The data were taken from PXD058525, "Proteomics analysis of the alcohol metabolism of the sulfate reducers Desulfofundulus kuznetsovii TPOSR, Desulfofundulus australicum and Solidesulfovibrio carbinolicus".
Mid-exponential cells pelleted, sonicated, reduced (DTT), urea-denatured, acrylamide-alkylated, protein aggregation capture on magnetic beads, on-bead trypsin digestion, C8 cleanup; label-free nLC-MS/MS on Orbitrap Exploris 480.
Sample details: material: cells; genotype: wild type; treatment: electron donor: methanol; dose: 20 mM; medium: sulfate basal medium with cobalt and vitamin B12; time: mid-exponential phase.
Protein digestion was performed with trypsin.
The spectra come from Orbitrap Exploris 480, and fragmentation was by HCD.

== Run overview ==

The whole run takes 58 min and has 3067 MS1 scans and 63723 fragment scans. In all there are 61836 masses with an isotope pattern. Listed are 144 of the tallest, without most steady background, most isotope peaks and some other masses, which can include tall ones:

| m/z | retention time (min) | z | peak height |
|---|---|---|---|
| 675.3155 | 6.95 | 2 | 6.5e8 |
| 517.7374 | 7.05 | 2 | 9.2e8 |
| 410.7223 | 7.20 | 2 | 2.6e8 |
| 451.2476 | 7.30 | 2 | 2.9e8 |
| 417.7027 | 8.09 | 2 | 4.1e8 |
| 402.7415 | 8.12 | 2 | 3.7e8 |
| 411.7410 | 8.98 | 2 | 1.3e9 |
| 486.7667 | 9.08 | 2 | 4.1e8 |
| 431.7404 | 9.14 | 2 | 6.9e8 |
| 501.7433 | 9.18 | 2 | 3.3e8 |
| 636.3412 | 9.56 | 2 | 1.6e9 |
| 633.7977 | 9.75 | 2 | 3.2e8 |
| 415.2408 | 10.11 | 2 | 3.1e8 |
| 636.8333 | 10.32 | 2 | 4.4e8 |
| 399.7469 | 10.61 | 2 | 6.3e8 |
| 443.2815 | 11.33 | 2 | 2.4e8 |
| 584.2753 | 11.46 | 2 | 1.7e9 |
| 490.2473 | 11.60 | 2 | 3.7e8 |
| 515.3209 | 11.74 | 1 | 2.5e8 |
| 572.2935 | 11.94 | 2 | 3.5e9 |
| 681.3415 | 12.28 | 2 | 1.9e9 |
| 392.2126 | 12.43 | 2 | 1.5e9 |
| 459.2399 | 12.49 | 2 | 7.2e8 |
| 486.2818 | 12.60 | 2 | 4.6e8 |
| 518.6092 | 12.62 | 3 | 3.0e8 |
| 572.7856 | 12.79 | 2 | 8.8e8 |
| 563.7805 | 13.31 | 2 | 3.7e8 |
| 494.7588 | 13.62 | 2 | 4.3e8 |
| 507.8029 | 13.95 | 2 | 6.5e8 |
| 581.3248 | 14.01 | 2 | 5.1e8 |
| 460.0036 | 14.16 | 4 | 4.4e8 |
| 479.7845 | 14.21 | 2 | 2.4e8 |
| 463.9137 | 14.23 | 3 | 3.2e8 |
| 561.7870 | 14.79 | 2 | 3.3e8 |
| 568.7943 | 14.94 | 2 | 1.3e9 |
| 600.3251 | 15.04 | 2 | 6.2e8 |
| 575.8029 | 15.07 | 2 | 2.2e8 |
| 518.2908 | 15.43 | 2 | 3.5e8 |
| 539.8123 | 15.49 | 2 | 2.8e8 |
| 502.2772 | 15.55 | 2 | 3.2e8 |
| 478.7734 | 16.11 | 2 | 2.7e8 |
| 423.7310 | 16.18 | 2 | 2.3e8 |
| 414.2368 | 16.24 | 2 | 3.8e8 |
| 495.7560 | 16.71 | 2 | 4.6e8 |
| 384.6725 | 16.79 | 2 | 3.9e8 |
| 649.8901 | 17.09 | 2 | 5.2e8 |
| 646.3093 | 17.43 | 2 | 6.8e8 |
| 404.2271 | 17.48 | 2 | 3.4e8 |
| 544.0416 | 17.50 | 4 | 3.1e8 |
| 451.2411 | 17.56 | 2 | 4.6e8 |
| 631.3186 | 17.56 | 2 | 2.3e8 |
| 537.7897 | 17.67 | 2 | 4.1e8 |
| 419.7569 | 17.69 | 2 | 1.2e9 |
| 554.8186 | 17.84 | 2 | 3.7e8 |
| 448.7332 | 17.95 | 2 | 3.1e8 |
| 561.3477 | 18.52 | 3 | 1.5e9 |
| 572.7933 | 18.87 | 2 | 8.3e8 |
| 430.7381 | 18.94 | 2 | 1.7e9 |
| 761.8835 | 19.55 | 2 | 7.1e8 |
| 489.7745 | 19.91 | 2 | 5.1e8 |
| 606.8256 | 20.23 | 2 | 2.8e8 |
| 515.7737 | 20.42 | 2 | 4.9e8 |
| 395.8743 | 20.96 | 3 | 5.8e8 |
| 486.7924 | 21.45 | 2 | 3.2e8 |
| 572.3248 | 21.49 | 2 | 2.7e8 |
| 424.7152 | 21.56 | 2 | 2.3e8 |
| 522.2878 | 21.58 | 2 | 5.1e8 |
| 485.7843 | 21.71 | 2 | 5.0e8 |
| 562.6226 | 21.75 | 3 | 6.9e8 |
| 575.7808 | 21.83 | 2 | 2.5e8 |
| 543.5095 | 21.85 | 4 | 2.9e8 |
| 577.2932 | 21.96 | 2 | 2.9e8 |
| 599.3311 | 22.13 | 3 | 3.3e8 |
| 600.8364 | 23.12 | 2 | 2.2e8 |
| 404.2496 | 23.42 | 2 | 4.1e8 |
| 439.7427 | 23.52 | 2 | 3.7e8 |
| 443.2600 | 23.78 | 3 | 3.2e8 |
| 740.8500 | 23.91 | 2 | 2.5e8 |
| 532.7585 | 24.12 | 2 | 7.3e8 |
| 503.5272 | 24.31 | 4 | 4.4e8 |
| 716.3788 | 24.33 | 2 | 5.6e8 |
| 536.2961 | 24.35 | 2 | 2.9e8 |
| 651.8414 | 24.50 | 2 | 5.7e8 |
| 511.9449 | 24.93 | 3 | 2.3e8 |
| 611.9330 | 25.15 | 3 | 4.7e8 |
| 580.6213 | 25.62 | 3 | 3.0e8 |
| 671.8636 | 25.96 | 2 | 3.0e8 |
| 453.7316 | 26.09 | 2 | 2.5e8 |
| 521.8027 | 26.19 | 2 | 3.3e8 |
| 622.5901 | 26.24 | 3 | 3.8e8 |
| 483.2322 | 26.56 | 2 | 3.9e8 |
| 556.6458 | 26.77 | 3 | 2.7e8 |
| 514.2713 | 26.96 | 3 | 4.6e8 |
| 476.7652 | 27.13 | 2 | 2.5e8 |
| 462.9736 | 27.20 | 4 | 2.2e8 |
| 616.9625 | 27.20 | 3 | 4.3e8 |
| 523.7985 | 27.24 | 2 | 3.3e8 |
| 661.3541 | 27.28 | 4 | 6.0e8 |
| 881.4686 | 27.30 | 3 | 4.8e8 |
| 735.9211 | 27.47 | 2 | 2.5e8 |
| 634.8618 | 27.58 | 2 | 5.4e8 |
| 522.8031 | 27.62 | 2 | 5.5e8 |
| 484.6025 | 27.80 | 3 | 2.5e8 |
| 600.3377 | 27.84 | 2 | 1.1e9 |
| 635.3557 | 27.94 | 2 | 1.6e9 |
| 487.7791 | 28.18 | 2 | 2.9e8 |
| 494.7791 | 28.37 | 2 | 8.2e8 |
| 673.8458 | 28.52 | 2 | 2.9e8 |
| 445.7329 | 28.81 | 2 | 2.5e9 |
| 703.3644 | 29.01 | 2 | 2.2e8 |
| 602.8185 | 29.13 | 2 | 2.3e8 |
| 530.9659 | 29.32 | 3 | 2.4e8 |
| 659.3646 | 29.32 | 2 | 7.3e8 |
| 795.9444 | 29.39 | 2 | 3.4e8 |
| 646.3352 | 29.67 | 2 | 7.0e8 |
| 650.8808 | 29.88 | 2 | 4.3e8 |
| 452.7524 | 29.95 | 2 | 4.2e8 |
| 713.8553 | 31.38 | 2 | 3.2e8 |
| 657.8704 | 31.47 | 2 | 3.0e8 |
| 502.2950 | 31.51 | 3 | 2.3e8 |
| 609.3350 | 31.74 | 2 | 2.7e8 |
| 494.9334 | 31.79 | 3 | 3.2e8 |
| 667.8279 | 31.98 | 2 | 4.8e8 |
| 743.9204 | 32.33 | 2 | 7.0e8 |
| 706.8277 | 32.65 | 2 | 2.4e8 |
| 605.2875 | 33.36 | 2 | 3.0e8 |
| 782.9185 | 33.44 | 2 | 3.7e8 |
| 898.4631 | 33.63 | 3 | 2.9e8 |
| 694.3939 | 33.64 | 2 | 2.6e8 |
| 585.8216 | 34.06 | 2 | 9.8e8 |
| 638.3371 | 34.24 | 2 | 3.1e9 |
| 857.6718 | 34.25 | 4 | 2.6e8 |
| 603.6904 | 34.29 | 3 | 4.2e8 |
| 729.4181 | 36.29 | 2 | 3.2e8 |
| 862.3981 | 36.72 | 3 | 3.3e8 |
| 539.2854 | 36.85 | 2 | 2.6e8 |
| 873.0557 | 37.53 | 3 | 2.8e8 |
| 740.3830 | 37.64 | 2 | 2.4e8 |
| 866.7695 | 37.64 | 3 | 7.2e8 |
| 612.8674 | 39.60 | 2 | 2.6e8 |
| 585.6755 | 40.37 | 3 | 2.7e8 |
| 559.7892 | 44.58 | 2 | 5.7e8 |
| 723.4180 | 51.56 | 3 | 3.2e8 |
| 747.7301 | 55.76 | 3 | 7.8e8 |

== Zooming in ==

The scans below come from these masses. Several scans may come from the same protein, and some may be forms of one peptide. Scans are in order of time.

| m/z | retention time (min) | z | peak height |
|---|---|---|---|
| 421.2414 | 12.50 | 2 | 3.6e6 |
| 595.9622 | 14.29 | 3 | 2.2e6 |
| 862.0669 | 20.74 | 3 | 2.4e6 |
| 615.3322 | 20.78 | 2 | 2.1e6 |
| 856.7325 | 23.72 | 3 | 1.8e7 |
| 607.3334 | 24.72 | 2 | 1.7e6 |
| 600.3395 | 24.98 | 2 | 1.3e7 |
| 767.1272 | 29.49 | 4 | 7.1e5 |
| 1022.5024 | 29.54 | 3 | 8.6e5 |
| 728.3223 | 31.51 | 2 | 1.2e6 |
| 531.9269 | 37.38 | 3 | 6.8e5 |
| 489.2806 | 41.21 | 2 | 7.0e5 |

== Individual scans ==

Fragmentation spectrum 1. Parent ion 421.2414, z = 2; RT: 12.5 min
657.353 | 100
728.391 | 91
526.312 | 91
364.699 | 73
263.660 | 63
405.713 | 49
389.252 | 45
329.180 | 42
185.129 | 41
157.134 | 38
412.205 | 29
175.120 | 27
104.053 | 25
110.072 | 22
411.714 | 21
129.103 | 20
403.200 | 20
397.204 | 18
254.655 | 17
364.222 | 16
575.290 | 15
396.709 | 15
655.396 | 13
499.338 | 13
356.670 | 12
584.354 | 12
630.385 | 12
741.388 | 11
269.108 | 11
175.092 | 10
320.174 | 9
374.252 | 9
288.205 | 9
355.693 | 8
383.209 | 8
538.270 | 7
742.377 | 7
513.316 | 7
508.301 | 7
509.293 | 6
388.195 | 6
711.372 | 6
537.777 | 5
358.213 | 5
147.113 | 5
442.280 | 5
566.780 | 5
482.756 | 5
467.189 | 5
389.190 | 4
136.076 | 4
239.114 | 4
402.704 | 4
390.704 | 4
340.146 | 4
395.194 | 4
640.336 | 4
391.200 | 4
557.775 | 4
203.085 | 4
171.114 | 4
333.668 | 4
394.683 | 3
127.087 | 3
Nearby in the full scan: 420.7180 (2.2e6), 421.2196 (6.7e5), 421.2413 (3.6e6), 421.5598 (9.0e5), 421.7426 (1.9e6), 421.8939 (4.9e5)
Possible sequences:
1) IAMHTIR: 99%
Protein: Anion transporter (C3Y92_17585, A0A4P6HQ96, Solidesulfovibrio carbinolicus)
Peak identities: {"y1": 175.12, "y2": 288.21, "y3": 389.25, "y4": 526.31, "y4^2": 263.66, "y5": 657.35, "y5^2": 329.18, "y6": 728.39, "y6^2": 364.70, "b2": 185.13, "y4-18": 508.30, "y4-18^2": 254.66, "y5-18^2": 320.17, "y6-18^2": 355.69, "a2": 157.13, "internal-AM-28": 175.09, "internal-AM": 203.09, "internal-HT": 239.11, "internal-MH": 269.11, "internal-AMH": 340.15, "immonium M": 104.05, "immonium H": 110.07}

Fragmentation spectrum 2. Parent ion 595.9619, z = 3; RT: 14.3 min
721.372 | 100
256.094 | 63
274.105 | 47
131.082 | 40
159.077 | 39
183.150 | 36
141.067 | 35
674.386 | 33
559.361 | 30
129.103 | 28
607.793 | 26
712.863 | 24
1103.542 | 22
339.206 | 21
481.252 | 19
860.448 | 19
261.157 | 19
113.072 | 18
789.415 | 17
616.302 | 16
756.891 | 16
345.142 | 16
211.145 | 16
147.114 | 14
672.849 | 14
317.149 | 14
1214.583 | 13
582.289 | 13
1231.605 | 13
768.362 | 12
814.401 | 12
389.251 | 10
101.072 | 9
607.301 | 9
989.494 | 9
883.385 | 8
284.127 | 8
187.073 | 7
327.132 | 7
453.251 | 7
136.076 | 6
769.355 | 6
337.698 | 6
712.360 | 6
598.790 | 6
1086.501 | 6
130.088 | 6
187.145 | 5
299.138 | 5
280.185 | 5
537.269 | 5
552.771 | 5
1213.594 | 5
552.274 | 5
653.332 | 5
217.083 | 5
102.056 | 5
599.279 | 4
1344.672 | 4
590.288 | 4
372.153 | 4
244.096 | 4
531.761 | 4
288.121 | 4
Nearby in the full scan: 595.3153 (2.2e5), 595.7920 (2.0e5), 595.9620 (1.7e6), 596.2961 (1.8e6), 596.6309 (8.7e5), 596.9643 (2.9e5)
Possible sequences:
1) ASDALGWVYQFWQSK: 40%
Protein: site-specific DNA-methyltransferase (adenine-specific) (GFC01_16570, A0A6N7IWA7, Desulfofundulus thermobenzoicus), if the peptide is right
Peak identities: {"y1": 147.11, "y11^2": 721.37, "y12^2": 756.89, "y13^2": 814.40, "b2": 159.08, "b3": 274.11, "b4": 345.14, "y1-18": 129.10, "y1-17": 130.09, "y11-18^2": 712.36, "y11-17^2": 712.86, "b2-18": 141.07, "b3-18": 256.09, "b4-18": 327.13, "a2": 131.08, "a4": 317.15, "prec-17^3": 590.29, "internal-DA": 187.07, "immonium Q": 101.07, "immonium Y": 136.08}

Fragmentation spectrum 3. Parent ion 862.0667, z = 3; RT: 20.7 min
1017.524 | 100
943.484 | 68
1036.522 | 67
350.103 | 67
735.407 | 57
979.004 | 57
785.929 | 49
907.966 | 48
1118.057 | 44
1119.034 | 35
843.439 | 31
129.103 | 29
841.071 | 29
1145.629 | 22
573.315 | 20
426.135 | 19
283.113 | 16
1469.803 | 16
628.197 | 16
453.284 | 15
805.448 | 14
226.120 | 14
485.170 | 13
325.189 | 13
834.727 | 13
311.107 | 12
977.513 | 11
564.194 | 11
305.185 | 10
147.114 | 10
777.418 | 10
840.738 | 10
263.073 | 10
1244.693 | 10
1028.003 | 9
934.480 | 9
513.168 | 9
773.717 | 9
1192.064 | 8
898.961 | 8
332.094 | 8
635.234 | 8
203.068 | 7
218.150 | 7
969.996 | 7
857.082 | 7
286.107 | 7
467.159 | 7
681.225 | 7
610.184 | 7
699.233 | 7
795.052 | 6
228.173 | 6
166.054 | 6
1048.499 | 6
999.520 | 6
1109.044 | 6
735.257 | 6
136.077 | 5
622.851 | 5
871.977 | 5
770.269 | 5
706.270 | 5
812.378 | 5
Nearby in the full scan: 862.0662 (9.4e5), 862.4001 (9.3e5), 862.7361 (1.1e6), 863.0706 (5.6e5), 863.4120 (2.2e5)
Possible sequences:
1) SDM(ox)YDAAEDTPQVKPDGTLTQSAK: 99%
Protein: Uncharacterized protein (C3Y92_04575, A0A4P6HIC2, Solidesulfovibrio carbinolicus)
Peak identities: {"y1": 147.11, "y2": 218.15, "y3": 305.19, "y8": 805.45, "y10": 1017.52, "y11": 1145.63, "y11^2": 573.32, "y12": 1244.69, "y12^2": 622.85, "y14": 1469.80, "y14^2": 735.41, "y15^2": 785.93, "y16^2": 843.44, "y17^2": 907.97, "y18^2": 943.48, "y19^2": 979.00, "y20^2": 1036.52, "y21^2": 1118.06, "b2": 203.07, "b3": 350.10, "b4": 513.17, "b5": 628.20, "b6": 699.23, "b7": 770.27, "y1-18": 129.10, "y10-18": 999.52, "y15-17^2": 777.42, "y17-18^2": 898.96, "y18-18^2": 934.48, "y19-18^2": 970.00, "y20-17^2": 1028.00, "y21-18^2": 1109.04, "b3-64": 286.11, "b3-18": 332.09, "b5-64": 564.19, "b5-18": 610.18, "b6-64": 635.23, "b6-18": 681.23, "b7-64": 706.27, "a4": 485.17, "prec-64^3": 840.74, "internal-PQ": 226.12, "internal-VK": 228.17, "internal-DM(ox)": 263.07, "internal-M(ox)Y-28": 283.11, "internal-M(ox)Y": 311.11, "internal-PQV": 325.19, "internal-DM(ox)Y": 426.14, "internal-PQVK": 453.28, "immonium Y": 136.08}

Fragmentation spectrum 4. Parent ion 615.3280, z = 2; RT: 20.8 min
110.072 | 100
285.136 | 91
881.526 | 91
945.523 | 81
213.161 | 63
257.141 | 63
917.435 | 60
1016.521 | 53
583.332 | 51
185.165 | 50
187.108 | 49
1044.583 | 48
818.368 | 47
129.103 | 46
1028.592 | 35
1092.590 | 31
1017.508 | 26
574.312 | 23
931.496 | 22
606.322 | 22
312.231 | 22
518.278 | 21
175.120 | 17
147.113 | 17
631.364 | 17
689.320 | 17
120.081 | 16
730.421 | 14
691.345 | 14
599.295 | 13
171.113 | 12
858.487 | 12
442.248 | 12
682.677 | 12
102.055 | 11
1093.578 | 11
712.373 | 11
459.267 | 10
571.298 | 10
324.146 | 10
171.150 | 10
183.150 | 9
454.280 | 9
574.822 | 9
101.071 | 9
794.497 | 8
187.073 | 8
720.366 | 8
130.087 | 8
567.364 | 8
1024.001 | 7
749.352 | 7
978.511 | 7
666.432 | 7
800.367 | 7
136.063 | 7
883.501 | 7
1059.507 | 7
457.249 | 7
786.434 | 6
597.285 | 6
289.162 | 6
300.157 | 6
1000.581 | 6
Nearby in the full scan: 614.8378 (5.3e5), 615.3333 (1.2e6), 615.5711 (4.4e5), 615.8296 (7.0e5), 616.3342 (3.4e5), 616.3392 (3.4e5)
Possible sequences:
1) HFSQVLPM(ox)VR: 99%
Protein: Uncharacterized protein (C3Y92_04575, A0A4P6HIC2, Solidesulfovibrio carbinolicus)
Peak identities: {"y1": 175.12, "y4": 518.28, "y5": 631.36, "y6": 730.42, "y7": 858.49, "y8": 945.52, "y9": 1092.59, "b2": 285.14, "b5": 599.30, "b6": 712.37, "y4-64": 454.28, "y5-64": 567.36, "y6-64": 666.43, "y8-64": 881.53, "y9-64": 1028.59, "a2": 257.14, "a5": 571.30, "prec-64^2": 583.33, "prec-18^2": 606.32, "internal-VLPM(ox)": 457.25, "immonium Q": 101.07, "immonium H": 110.07, "immonium F": 120.08}

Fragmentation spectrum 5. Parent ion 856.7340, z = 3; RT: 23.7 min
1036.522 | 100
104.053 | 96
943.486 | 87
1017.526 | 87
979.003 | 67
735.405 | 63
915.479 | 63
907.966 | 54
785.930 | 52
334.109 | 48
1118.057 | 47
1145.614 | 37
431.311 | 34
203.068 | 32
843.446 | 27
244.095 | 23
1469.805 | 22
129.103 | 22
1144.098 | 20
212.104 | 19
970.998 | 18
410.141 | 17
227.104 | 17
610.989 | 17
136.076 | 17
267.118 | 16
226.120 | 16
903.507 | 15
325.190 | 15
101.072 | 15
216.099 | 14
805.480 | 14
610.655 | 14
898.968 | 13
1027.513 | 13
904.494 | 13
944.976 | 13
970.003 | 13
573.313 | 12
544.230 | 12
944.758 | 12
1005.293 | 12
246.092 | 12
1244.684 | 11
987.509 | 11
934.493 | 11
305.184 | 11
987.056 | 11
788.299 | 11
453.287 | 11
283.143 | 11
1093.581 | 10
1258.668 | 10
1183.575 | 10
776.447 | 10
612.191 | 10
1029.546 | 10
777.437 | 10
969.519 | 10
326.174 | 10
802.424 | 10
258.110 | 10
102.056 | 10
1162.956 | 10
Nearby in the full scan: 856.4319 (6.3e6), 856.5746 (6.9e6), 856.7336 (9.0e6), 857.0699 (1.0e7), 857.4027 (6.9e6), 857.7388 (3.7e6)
Relative to scan 3, the neutral mass is about 16.00 Da lighter. Shared peaks include scan 3's y14^2, y15^2, y16^2, y17^2, y18^2, y19^2, y20^2 and y21^2. Moved by the same mass: that scan's b3 to 334.11.
Possible sequences:
1) SDMYDAAEDTPQVKPDGTLTQSAK: 99%
Protein: Uncharacterized protein (C3Y92_04575, A0A4P6HIC2, Solidesulfovibrio carbinolicus)
Peak identities: {"y3": 305.18, "y10": 1017.53, "y11": 1145.61, "y11^2": 573.31, "y12": 1244.68, "y14": 1469.81, "y14^2": 735.41, "y15^2": 785.93, "y16^2": 843.45, "y17^2": 907.97, "y18^2": 943.49, "y19^2": 979.00, "y20^2": 1036.52, "y21^2": 1118.06, "y22^2": 1183.58, "b2": 203.07, "b3": 334.11, "y1-18": 129.10, "y17-18^2": 898.97, "y19-18^2": 970.00, "y20-18^2": 1027.51, "internal-QS": 216.10, "internal-PQ": 226.12, "internal-DAA": 258.11, "internal-PQV": 325.19, "internal-DMY": 410.14, "internal-PQVK": 453.29, "immonium Q": 101.07, "immonium E": 102.06, "immonium M": 104.05, "immonium Y": 136.08}

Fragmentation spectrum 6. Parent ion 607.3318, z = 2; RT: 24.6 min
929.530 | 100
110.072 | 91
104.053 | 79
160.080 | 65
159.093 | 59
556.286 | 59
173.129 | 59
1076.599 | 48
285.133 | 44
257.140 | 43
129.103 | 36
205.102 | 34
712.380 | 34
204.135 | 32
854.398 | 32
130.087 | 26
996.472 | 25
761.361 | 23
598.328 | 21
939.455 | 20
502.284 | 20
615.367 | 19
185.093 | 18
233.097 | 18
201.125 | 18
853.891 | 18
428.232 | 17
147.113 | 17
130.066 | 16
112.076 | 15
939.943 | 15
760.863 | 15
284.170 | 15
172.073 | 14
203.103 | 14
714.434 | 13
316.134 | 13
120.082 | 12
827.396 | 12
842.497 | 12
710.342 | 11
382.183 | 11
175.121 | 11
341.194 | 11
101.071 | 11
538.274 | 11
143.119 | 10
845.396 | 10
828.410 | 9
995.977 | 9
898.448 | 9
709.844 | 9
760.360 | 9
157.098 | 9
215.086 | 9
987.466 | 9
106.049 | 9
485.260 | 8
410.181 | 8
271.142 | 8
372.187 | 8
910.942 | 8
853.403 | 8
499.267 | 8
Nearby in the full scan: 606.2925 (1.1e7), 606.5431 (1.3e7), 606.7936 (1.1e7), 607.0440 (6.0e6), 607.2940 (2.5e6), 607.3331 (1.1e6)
Relative to scan 4, the neutral mass is about 15.99 Da lighter. The peaks in common include that scan's b2, b6 and y1. Moved by the same mass: that scan's y4 to 502.28, y5 to 615.37, y6 to 714.43, y7 to 842.50, y8 to 929.53.
Possible sequences:
1) HFSQVLPMVR: 99%
Protein: Uncharacterized protein (C3Y92_04575, A0A4P6HIC2, Solidesulfovibrio carbinolicus)
Peak identities: {"y1": 175.12, "y4": 502.28, "y5": 615.37, "y6": 714.43, "y7": 842.50, "y8": 929.53, "y9": 1076.60, "b2": 285.13, "b6": 712.38, "y4-17": 485.26, "a2": 257.14, "prec-18^2": 598.33, "immonium Q": 101.07, "immonium M": 104.05, "immonium H": 110.07, "immonium F": 120.08}

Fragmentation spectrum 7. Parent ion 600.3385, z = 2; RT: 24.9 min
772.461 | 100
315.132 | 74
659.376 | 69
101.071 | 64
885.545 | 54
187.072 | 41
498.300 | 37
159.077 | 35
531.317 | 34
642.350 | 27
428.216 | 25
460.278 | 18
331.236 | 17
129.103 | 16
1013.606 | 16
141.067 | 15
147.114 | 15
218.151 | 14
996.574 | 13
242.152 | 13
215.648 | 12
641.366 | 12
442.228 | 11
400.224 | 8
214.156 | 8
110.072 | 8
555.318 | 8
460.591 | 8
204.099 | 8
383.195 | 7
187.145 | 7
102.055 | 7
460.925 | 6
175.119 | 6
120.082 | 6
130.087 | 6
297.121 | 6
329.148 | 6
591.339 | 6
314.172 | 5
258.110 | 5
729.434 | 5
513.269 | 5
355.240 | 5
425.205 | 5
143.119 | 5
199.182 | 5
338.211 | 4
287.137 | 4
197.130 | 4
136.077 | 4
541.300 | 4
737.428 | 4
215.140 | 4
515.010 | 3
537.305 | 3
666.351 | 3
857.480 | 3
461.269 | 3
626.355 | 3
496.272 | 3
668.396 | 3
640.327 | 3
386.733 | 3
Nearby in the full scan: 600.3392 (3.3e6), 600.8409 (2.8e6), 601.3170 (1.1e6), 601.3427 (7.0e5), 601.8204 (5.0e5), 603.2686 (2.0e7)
Possible sequences:
1) GEQLIQAELAK: 99%
Protein: Anion transporter (C3Y92_17585, A0A4P6HQ96, Solidesulfovibrio carbinolicus)
Peak identities: {"y1": 147.11, "y2": 218.15, "y3": 331.24, "y4": 460.28, "y5": 531.32, "y6": 659.38, "y7": 772.46, "y7^2": 386.73, "y8": 885.55, "y9": 1013.61, "b2": 187.07, "b3": 315.13, "b4": 428.22, "b5": 541.30, "y1-18": 129.10, "y1-17": 130.09, "y6-18": 641.37, "y6-17": 642.35, "y9-17": 996.57, "y9-18^2": 498.30, "b3-18": 297.12, "a2": 159.08, "a3": 287.14, "a4": 400.22, "prec-18^2": 591.34, "internal-QL-28": 214.16, "internal-QL": 242.15, "internal-EQ": 258.11, "internal-AEL": 314.17, "internal-QAE": 329.15, "immonium Q": 101.07, "immonium E": 102.06}

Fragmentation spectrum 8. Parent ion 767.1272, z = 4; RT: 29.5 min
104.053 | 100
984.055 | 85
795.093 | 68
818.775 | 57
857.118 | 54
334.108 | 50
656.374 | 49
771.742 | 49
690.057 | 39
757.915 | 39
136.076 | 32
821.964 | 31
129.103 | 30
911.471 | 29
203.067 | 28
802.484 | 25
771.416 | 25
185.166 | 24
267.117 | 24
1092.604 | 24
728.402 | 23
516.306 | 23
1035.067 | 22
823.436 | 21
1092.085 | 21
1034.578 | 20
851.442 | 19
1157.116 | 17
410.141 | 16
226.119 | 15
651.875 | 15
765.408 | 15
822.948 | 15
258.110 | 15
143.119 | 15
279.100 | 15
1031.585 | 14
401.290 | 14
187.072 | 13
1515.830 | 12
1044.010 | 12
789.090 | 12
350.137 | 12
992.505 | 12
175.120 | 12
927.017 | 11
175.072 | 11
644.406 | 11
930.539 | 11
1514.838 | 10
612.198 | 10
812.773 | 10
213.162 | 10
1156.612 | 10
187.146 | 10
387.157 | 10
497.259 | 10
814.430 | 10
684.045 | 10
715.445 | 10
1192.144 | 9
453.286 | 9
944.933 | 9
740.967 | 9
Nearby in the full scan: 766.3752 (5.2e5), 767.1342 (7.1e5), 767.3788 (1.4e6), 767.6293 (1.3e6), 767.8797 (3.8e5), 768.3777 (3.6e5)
Relative to scan 5, this peptide measures about 497.30 Da heavier. Shared peaks include scan 5's b2 and b3. Moved by the same mass, divided by the ion's charge: that scan's y3 to 802.48 (y7 here), y10 to 1514.84 (y14 here), y11^2 to 821.96 (y15^2 here), y14^2 to 984.06 (y18^2 here), y15^2 to 1034.58 (y19^2 here).
Possible sequences:
1) SDMYDAAEDTPQVKPDGTLTQSAKDILR: 99%
Protein: Uncharacterized protein (C3Y92_04575, A0A4P6HIC2, Solidesulfovibrio carbinolicus)
Peak identities: {"y1": 175.12, "y3": 401.29, "y5": 644.41, "y6": 715.45, "y7": 802.48, "y8": 930.54, "y9": 1031.59, "y9^2": 516.31, "y12^2": 651.88, "y14": 1514.84, "y14^2": 757.92, "y15^2": 821.96, "y18^2": 984.06, "y18^3": 656.37, "y19^2": 1034.58, "y19^3": 690.06, "y20^2": 1092.09, "y20^3": 728.40, "y21^2": 1156.61, "y21^3": 771.42, "y22^2": 1192.14, "y22^3": 795.09, "y23^3": 818.78, "y24^3": 857.12, "y25^3": 911.47, "b2": 203.07, "b3": 334.11, "b5": 612.20, "y17-17^2": 927.02, "a2": 175.07, "internal-DA": 187.07, "internal-PQ": 226.12, "internal-DAA": 258.11, "internal-YD": 279.10, "internal-YDA": 350.14, "internal-DMY": 410.14, "internal-PQVK": 453.29, "immonium M": 104.05, "immonium Y": 136.08, "y21^2 iso1": 1157.12, "y14 iso1": 1515.83}

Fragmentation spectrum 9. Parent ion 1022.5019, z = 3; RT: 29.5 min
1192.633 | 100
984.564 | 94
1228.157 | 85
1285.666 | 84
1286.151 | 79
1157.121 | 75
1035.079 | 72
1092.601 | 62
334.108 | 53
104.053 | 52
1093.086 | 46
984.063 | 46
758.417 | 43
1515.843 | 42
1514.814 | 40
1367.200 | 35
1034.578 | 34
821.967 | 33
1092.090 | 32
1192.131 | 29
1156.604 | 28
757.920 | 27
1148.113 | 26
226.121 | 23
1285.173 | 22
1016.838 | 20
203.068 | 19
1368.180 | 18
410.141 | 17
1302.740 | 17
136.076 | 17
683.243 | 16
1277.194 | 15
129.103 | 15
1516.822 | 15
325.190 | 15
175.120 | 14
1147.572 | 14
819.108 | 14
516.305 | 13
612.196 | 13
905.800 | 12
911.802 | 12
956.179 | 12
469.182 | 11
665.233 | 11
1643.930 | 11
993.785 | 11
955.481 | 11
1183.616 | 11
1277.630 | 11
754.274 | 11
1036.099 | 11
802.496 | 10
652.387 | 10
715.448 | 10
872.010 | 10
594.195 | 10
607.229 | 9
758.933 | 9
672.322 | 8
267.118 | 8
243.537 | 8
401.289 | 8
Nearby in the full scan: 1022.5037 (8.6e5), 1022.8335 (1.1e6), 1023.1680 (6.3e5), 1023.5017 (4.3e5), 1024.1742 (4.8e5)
Same neutral mass as scan 8, at another charge and at about the same time. The peaks in common include scan 8's y14, y14^2, y15^2, y18^2, y19^2, y20^2, y21^2 and y22^2.
Possible sequences:
1) SDMYDAAEDTPQVKPDGTLTQSAKDILR: 99%
Protein: Uncharacterized protein (C3Y92_04575, A0A4P6HIC2, Solidesulfovibrio carbinolicus)
Peak identities: {"y1": 175.12, "y3": 401.29, "y4": 516.31, "y6": 715.45, "y12": 1302.74, "y14": 1514.81, "y14^2": 757.92, "y15^2": 821.97, "y18^2": 984.06, "y19^2": 1034.58, "y20^2": 1092.09, "y21^2": 1156.60, "y22^2": 1192.13, "y24^2": 1285.17, "b2": 203.07, "b3": 334.11, "b5": 612.20, "b6": 683.24, "b7": 754.27, "y21-17^2": 1148.11, "y22-17^2": 1183.62, "b5-18": 594.20, "b6-18": 665.23, "prec-17^3": 1016.84, "internal-PQV": 325.19, "internal-DMY": 410.14, "immonium M": 104.05, "immonium Y": 136.08, "y14^2 iso1": 758.42, "y18^2 iso1": 984.56, "y19^2 iso1": 1035.08, "y20^2 iso1": 1092.60}

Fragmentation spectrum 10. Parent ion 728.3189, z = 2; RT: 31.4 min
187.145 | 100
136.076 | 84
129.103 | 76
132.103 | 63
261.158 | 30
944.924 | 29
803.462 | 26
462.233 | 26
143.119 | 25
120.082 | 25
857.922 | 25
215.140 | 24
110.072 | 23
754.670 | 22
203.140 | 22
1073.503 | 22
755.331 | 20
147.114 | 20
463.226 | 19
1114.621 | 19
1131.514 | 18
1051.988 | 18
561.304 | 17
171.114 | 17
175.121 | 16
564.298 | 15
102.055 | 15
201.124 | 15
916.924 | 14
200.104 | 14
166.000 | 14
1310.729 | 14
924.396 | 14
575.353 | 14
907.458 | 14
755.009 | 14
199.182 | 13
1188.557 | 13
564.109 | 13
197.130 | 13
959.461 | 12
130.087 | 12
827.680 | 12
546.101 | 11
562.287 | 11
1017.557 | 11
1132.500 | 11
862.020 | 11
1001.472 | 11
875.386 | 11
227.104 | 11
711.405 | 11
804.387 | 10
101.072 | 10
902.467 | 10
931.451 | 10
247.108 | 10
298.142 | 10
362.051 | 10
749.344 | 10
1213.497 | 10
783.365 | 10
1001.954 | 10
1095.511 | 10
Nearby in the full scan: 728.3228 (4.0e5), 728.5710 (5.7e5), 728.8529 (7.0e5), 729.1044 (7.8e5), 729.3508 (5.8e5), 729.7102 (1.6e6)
Possible sequences: not identified

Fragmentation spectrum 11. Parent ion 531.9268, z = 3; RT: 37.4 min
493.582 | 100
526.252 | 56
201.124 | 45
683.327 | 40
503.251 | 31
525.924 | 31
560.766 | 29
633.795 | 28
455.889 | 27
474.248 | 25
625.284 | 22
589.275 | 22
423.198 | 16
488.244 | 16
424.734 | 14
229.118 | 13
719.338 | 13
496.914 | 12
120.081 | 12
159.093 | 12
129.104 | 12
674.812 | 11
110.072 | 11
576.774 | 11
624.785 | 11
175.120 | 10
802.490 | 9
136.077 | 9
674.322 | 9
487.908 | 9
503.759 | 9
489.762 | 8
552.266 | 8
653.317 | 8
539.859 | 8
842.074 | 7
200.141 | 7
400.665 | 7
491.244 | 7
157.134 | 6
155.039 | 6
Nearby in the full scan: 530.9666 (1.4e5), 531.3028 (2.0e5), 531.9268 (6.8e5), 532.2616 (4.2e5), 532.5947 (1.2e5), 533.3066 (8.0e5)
Possible sequences:
1) DLVNLGLLEDQNGR, carrying a calcium ion in place of two protons (+37.947 Da) at an undetermined site: 40%
Protein: Uncharacterized protein (C3Y92_04575, A0A4P6HIC2, Solidesulfovibrio carbinolicus), if the peptide is right
Peak identities: {"y1": 175.12, "y4": 474.25, "y5": 589.28, "y10^2": 576.77, "y11^2": 633.80, "y12^2": 683.33, "y12^3": 455.89, "y13^3": 493.58, "b2": 229.12, "y11-18^2": 624.79, "y11-17^2": 625.28, "y12-18^2": 674.32, "y12-17^2": 674.81, "a2": 201.12, "prec-18^3": 525.92, "prec-17^3": 526.25}

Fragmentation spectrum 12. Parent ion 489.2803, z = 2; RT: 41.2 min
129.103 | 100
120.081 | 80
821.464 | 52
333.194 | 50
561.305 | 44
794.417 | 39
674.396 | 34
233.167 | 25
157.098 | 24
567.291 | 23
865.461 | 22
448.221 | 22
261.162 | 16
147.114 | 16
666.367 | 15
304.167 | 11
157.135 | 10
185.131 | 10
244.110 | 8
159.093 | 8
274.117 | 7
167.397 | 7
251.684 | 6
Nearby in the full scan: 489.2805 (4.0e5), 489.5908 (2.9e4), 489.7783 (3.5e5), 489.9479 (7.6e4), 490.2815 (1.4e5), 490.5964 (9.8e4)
Possible sequences:
1) GVFLLDWK: 99%
Protein: Anion transporter (C3Y92_17585, A0A4P6HQ96, Solidesulfovibrio carbinolicus)
Peak identities: {"y1": 147.11, "y2": 333.19, "y3": 448.22, "y4": 561.31, "y5": 674.40, "y6": 821.46, "b2": 157.10, "b3": 304.17, "a2": 129.10, "internal-FL-28": 233.17, "internal-FL": 261.16, "immonium F": 120.08, "immonium W": 159.09}
Probable second peptide in the scan: IAGAVGFSTR, charge 2, m/z 489.77; its peaks: b2 185.13, y5 567.29, y6 666.37, y8 794.42, y9 865.46

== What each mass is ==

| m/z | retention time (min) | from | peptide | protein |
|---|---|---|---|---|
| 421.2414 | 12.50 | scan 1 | IAMHTIR | Anion transporter (A0A4P6HQ96) |
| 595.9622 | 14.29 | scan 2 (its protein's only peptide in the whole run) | ASDALGWVYQFWQSK (only a guess) | site-specific DNA-methyltransferase (adenine-specific) (A0A6N7IWA7), if the peptide is right (rests on one peptide) |
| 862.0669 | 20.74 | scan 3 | SDM(ox)YDAAEDTPQVKPDGTLTQSAK | Uncharacterized protein (A0A4P6HIC2) |
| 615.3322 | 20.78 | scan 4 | HFSQVLPM(ox)VR | Uncharacterized protein (A0A4P6HIC2) |
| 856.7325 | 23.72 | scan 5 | SDMYDAAEDTPQVKPDGTLTQSAK | Uncharacterized protein (A0A4P6HIC2) |
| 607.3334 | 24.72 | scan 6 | HFSQVLPMVR | Uncharacterized protein (A0A4P6HIC2) |
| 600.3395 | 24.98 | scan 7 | GEQLIQAELAK | Anion transporter (A0A4P6HQ96) |
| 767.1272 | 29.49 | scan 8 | SDMYDAAEDTPQVKPDGTLTQSAKDILR | Uncharacterized protein (A0A4P6HIC2) |
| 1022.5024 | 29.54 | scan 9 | SDMYDAAEDTPQVKPDGTLTQSAKDILR | Uncharacterized protein (A0A4P6HIC2) |
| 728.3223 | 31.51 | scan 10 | unknown | - |
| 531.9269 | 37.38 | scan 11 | DLVNLGLLEDQNGR with a calcium ion in place of two protons (+37.947 Da); the site is not settled (only a guess) | Uncharacterized protein (A0A4P6HIC2), if the peptide is right |
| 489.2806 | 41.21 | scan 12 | GVFLLDWK | Anion transporter (A0A4P6HQ96) |

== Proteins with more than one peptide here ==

- Scans 1, 7 and 12: 3 peptides of Anion transporter (C3Y92_17585, A0A4P6HQ96, Solidesulfovibrio carbinolicus). These scans cover residues 107-113, 252-262 and 321-328 of its 494 residues.
- Scans 3, 4, 5, 6, 8 and 9: 3 peptides of Uncharacterized protein (C3Y92_04575, A0A4P6HIC2, Solidesulfovibrio carbinolicus). These scans cover residues 3-30 and 48-57 of its 84 residues. Scan 11 may belong here too.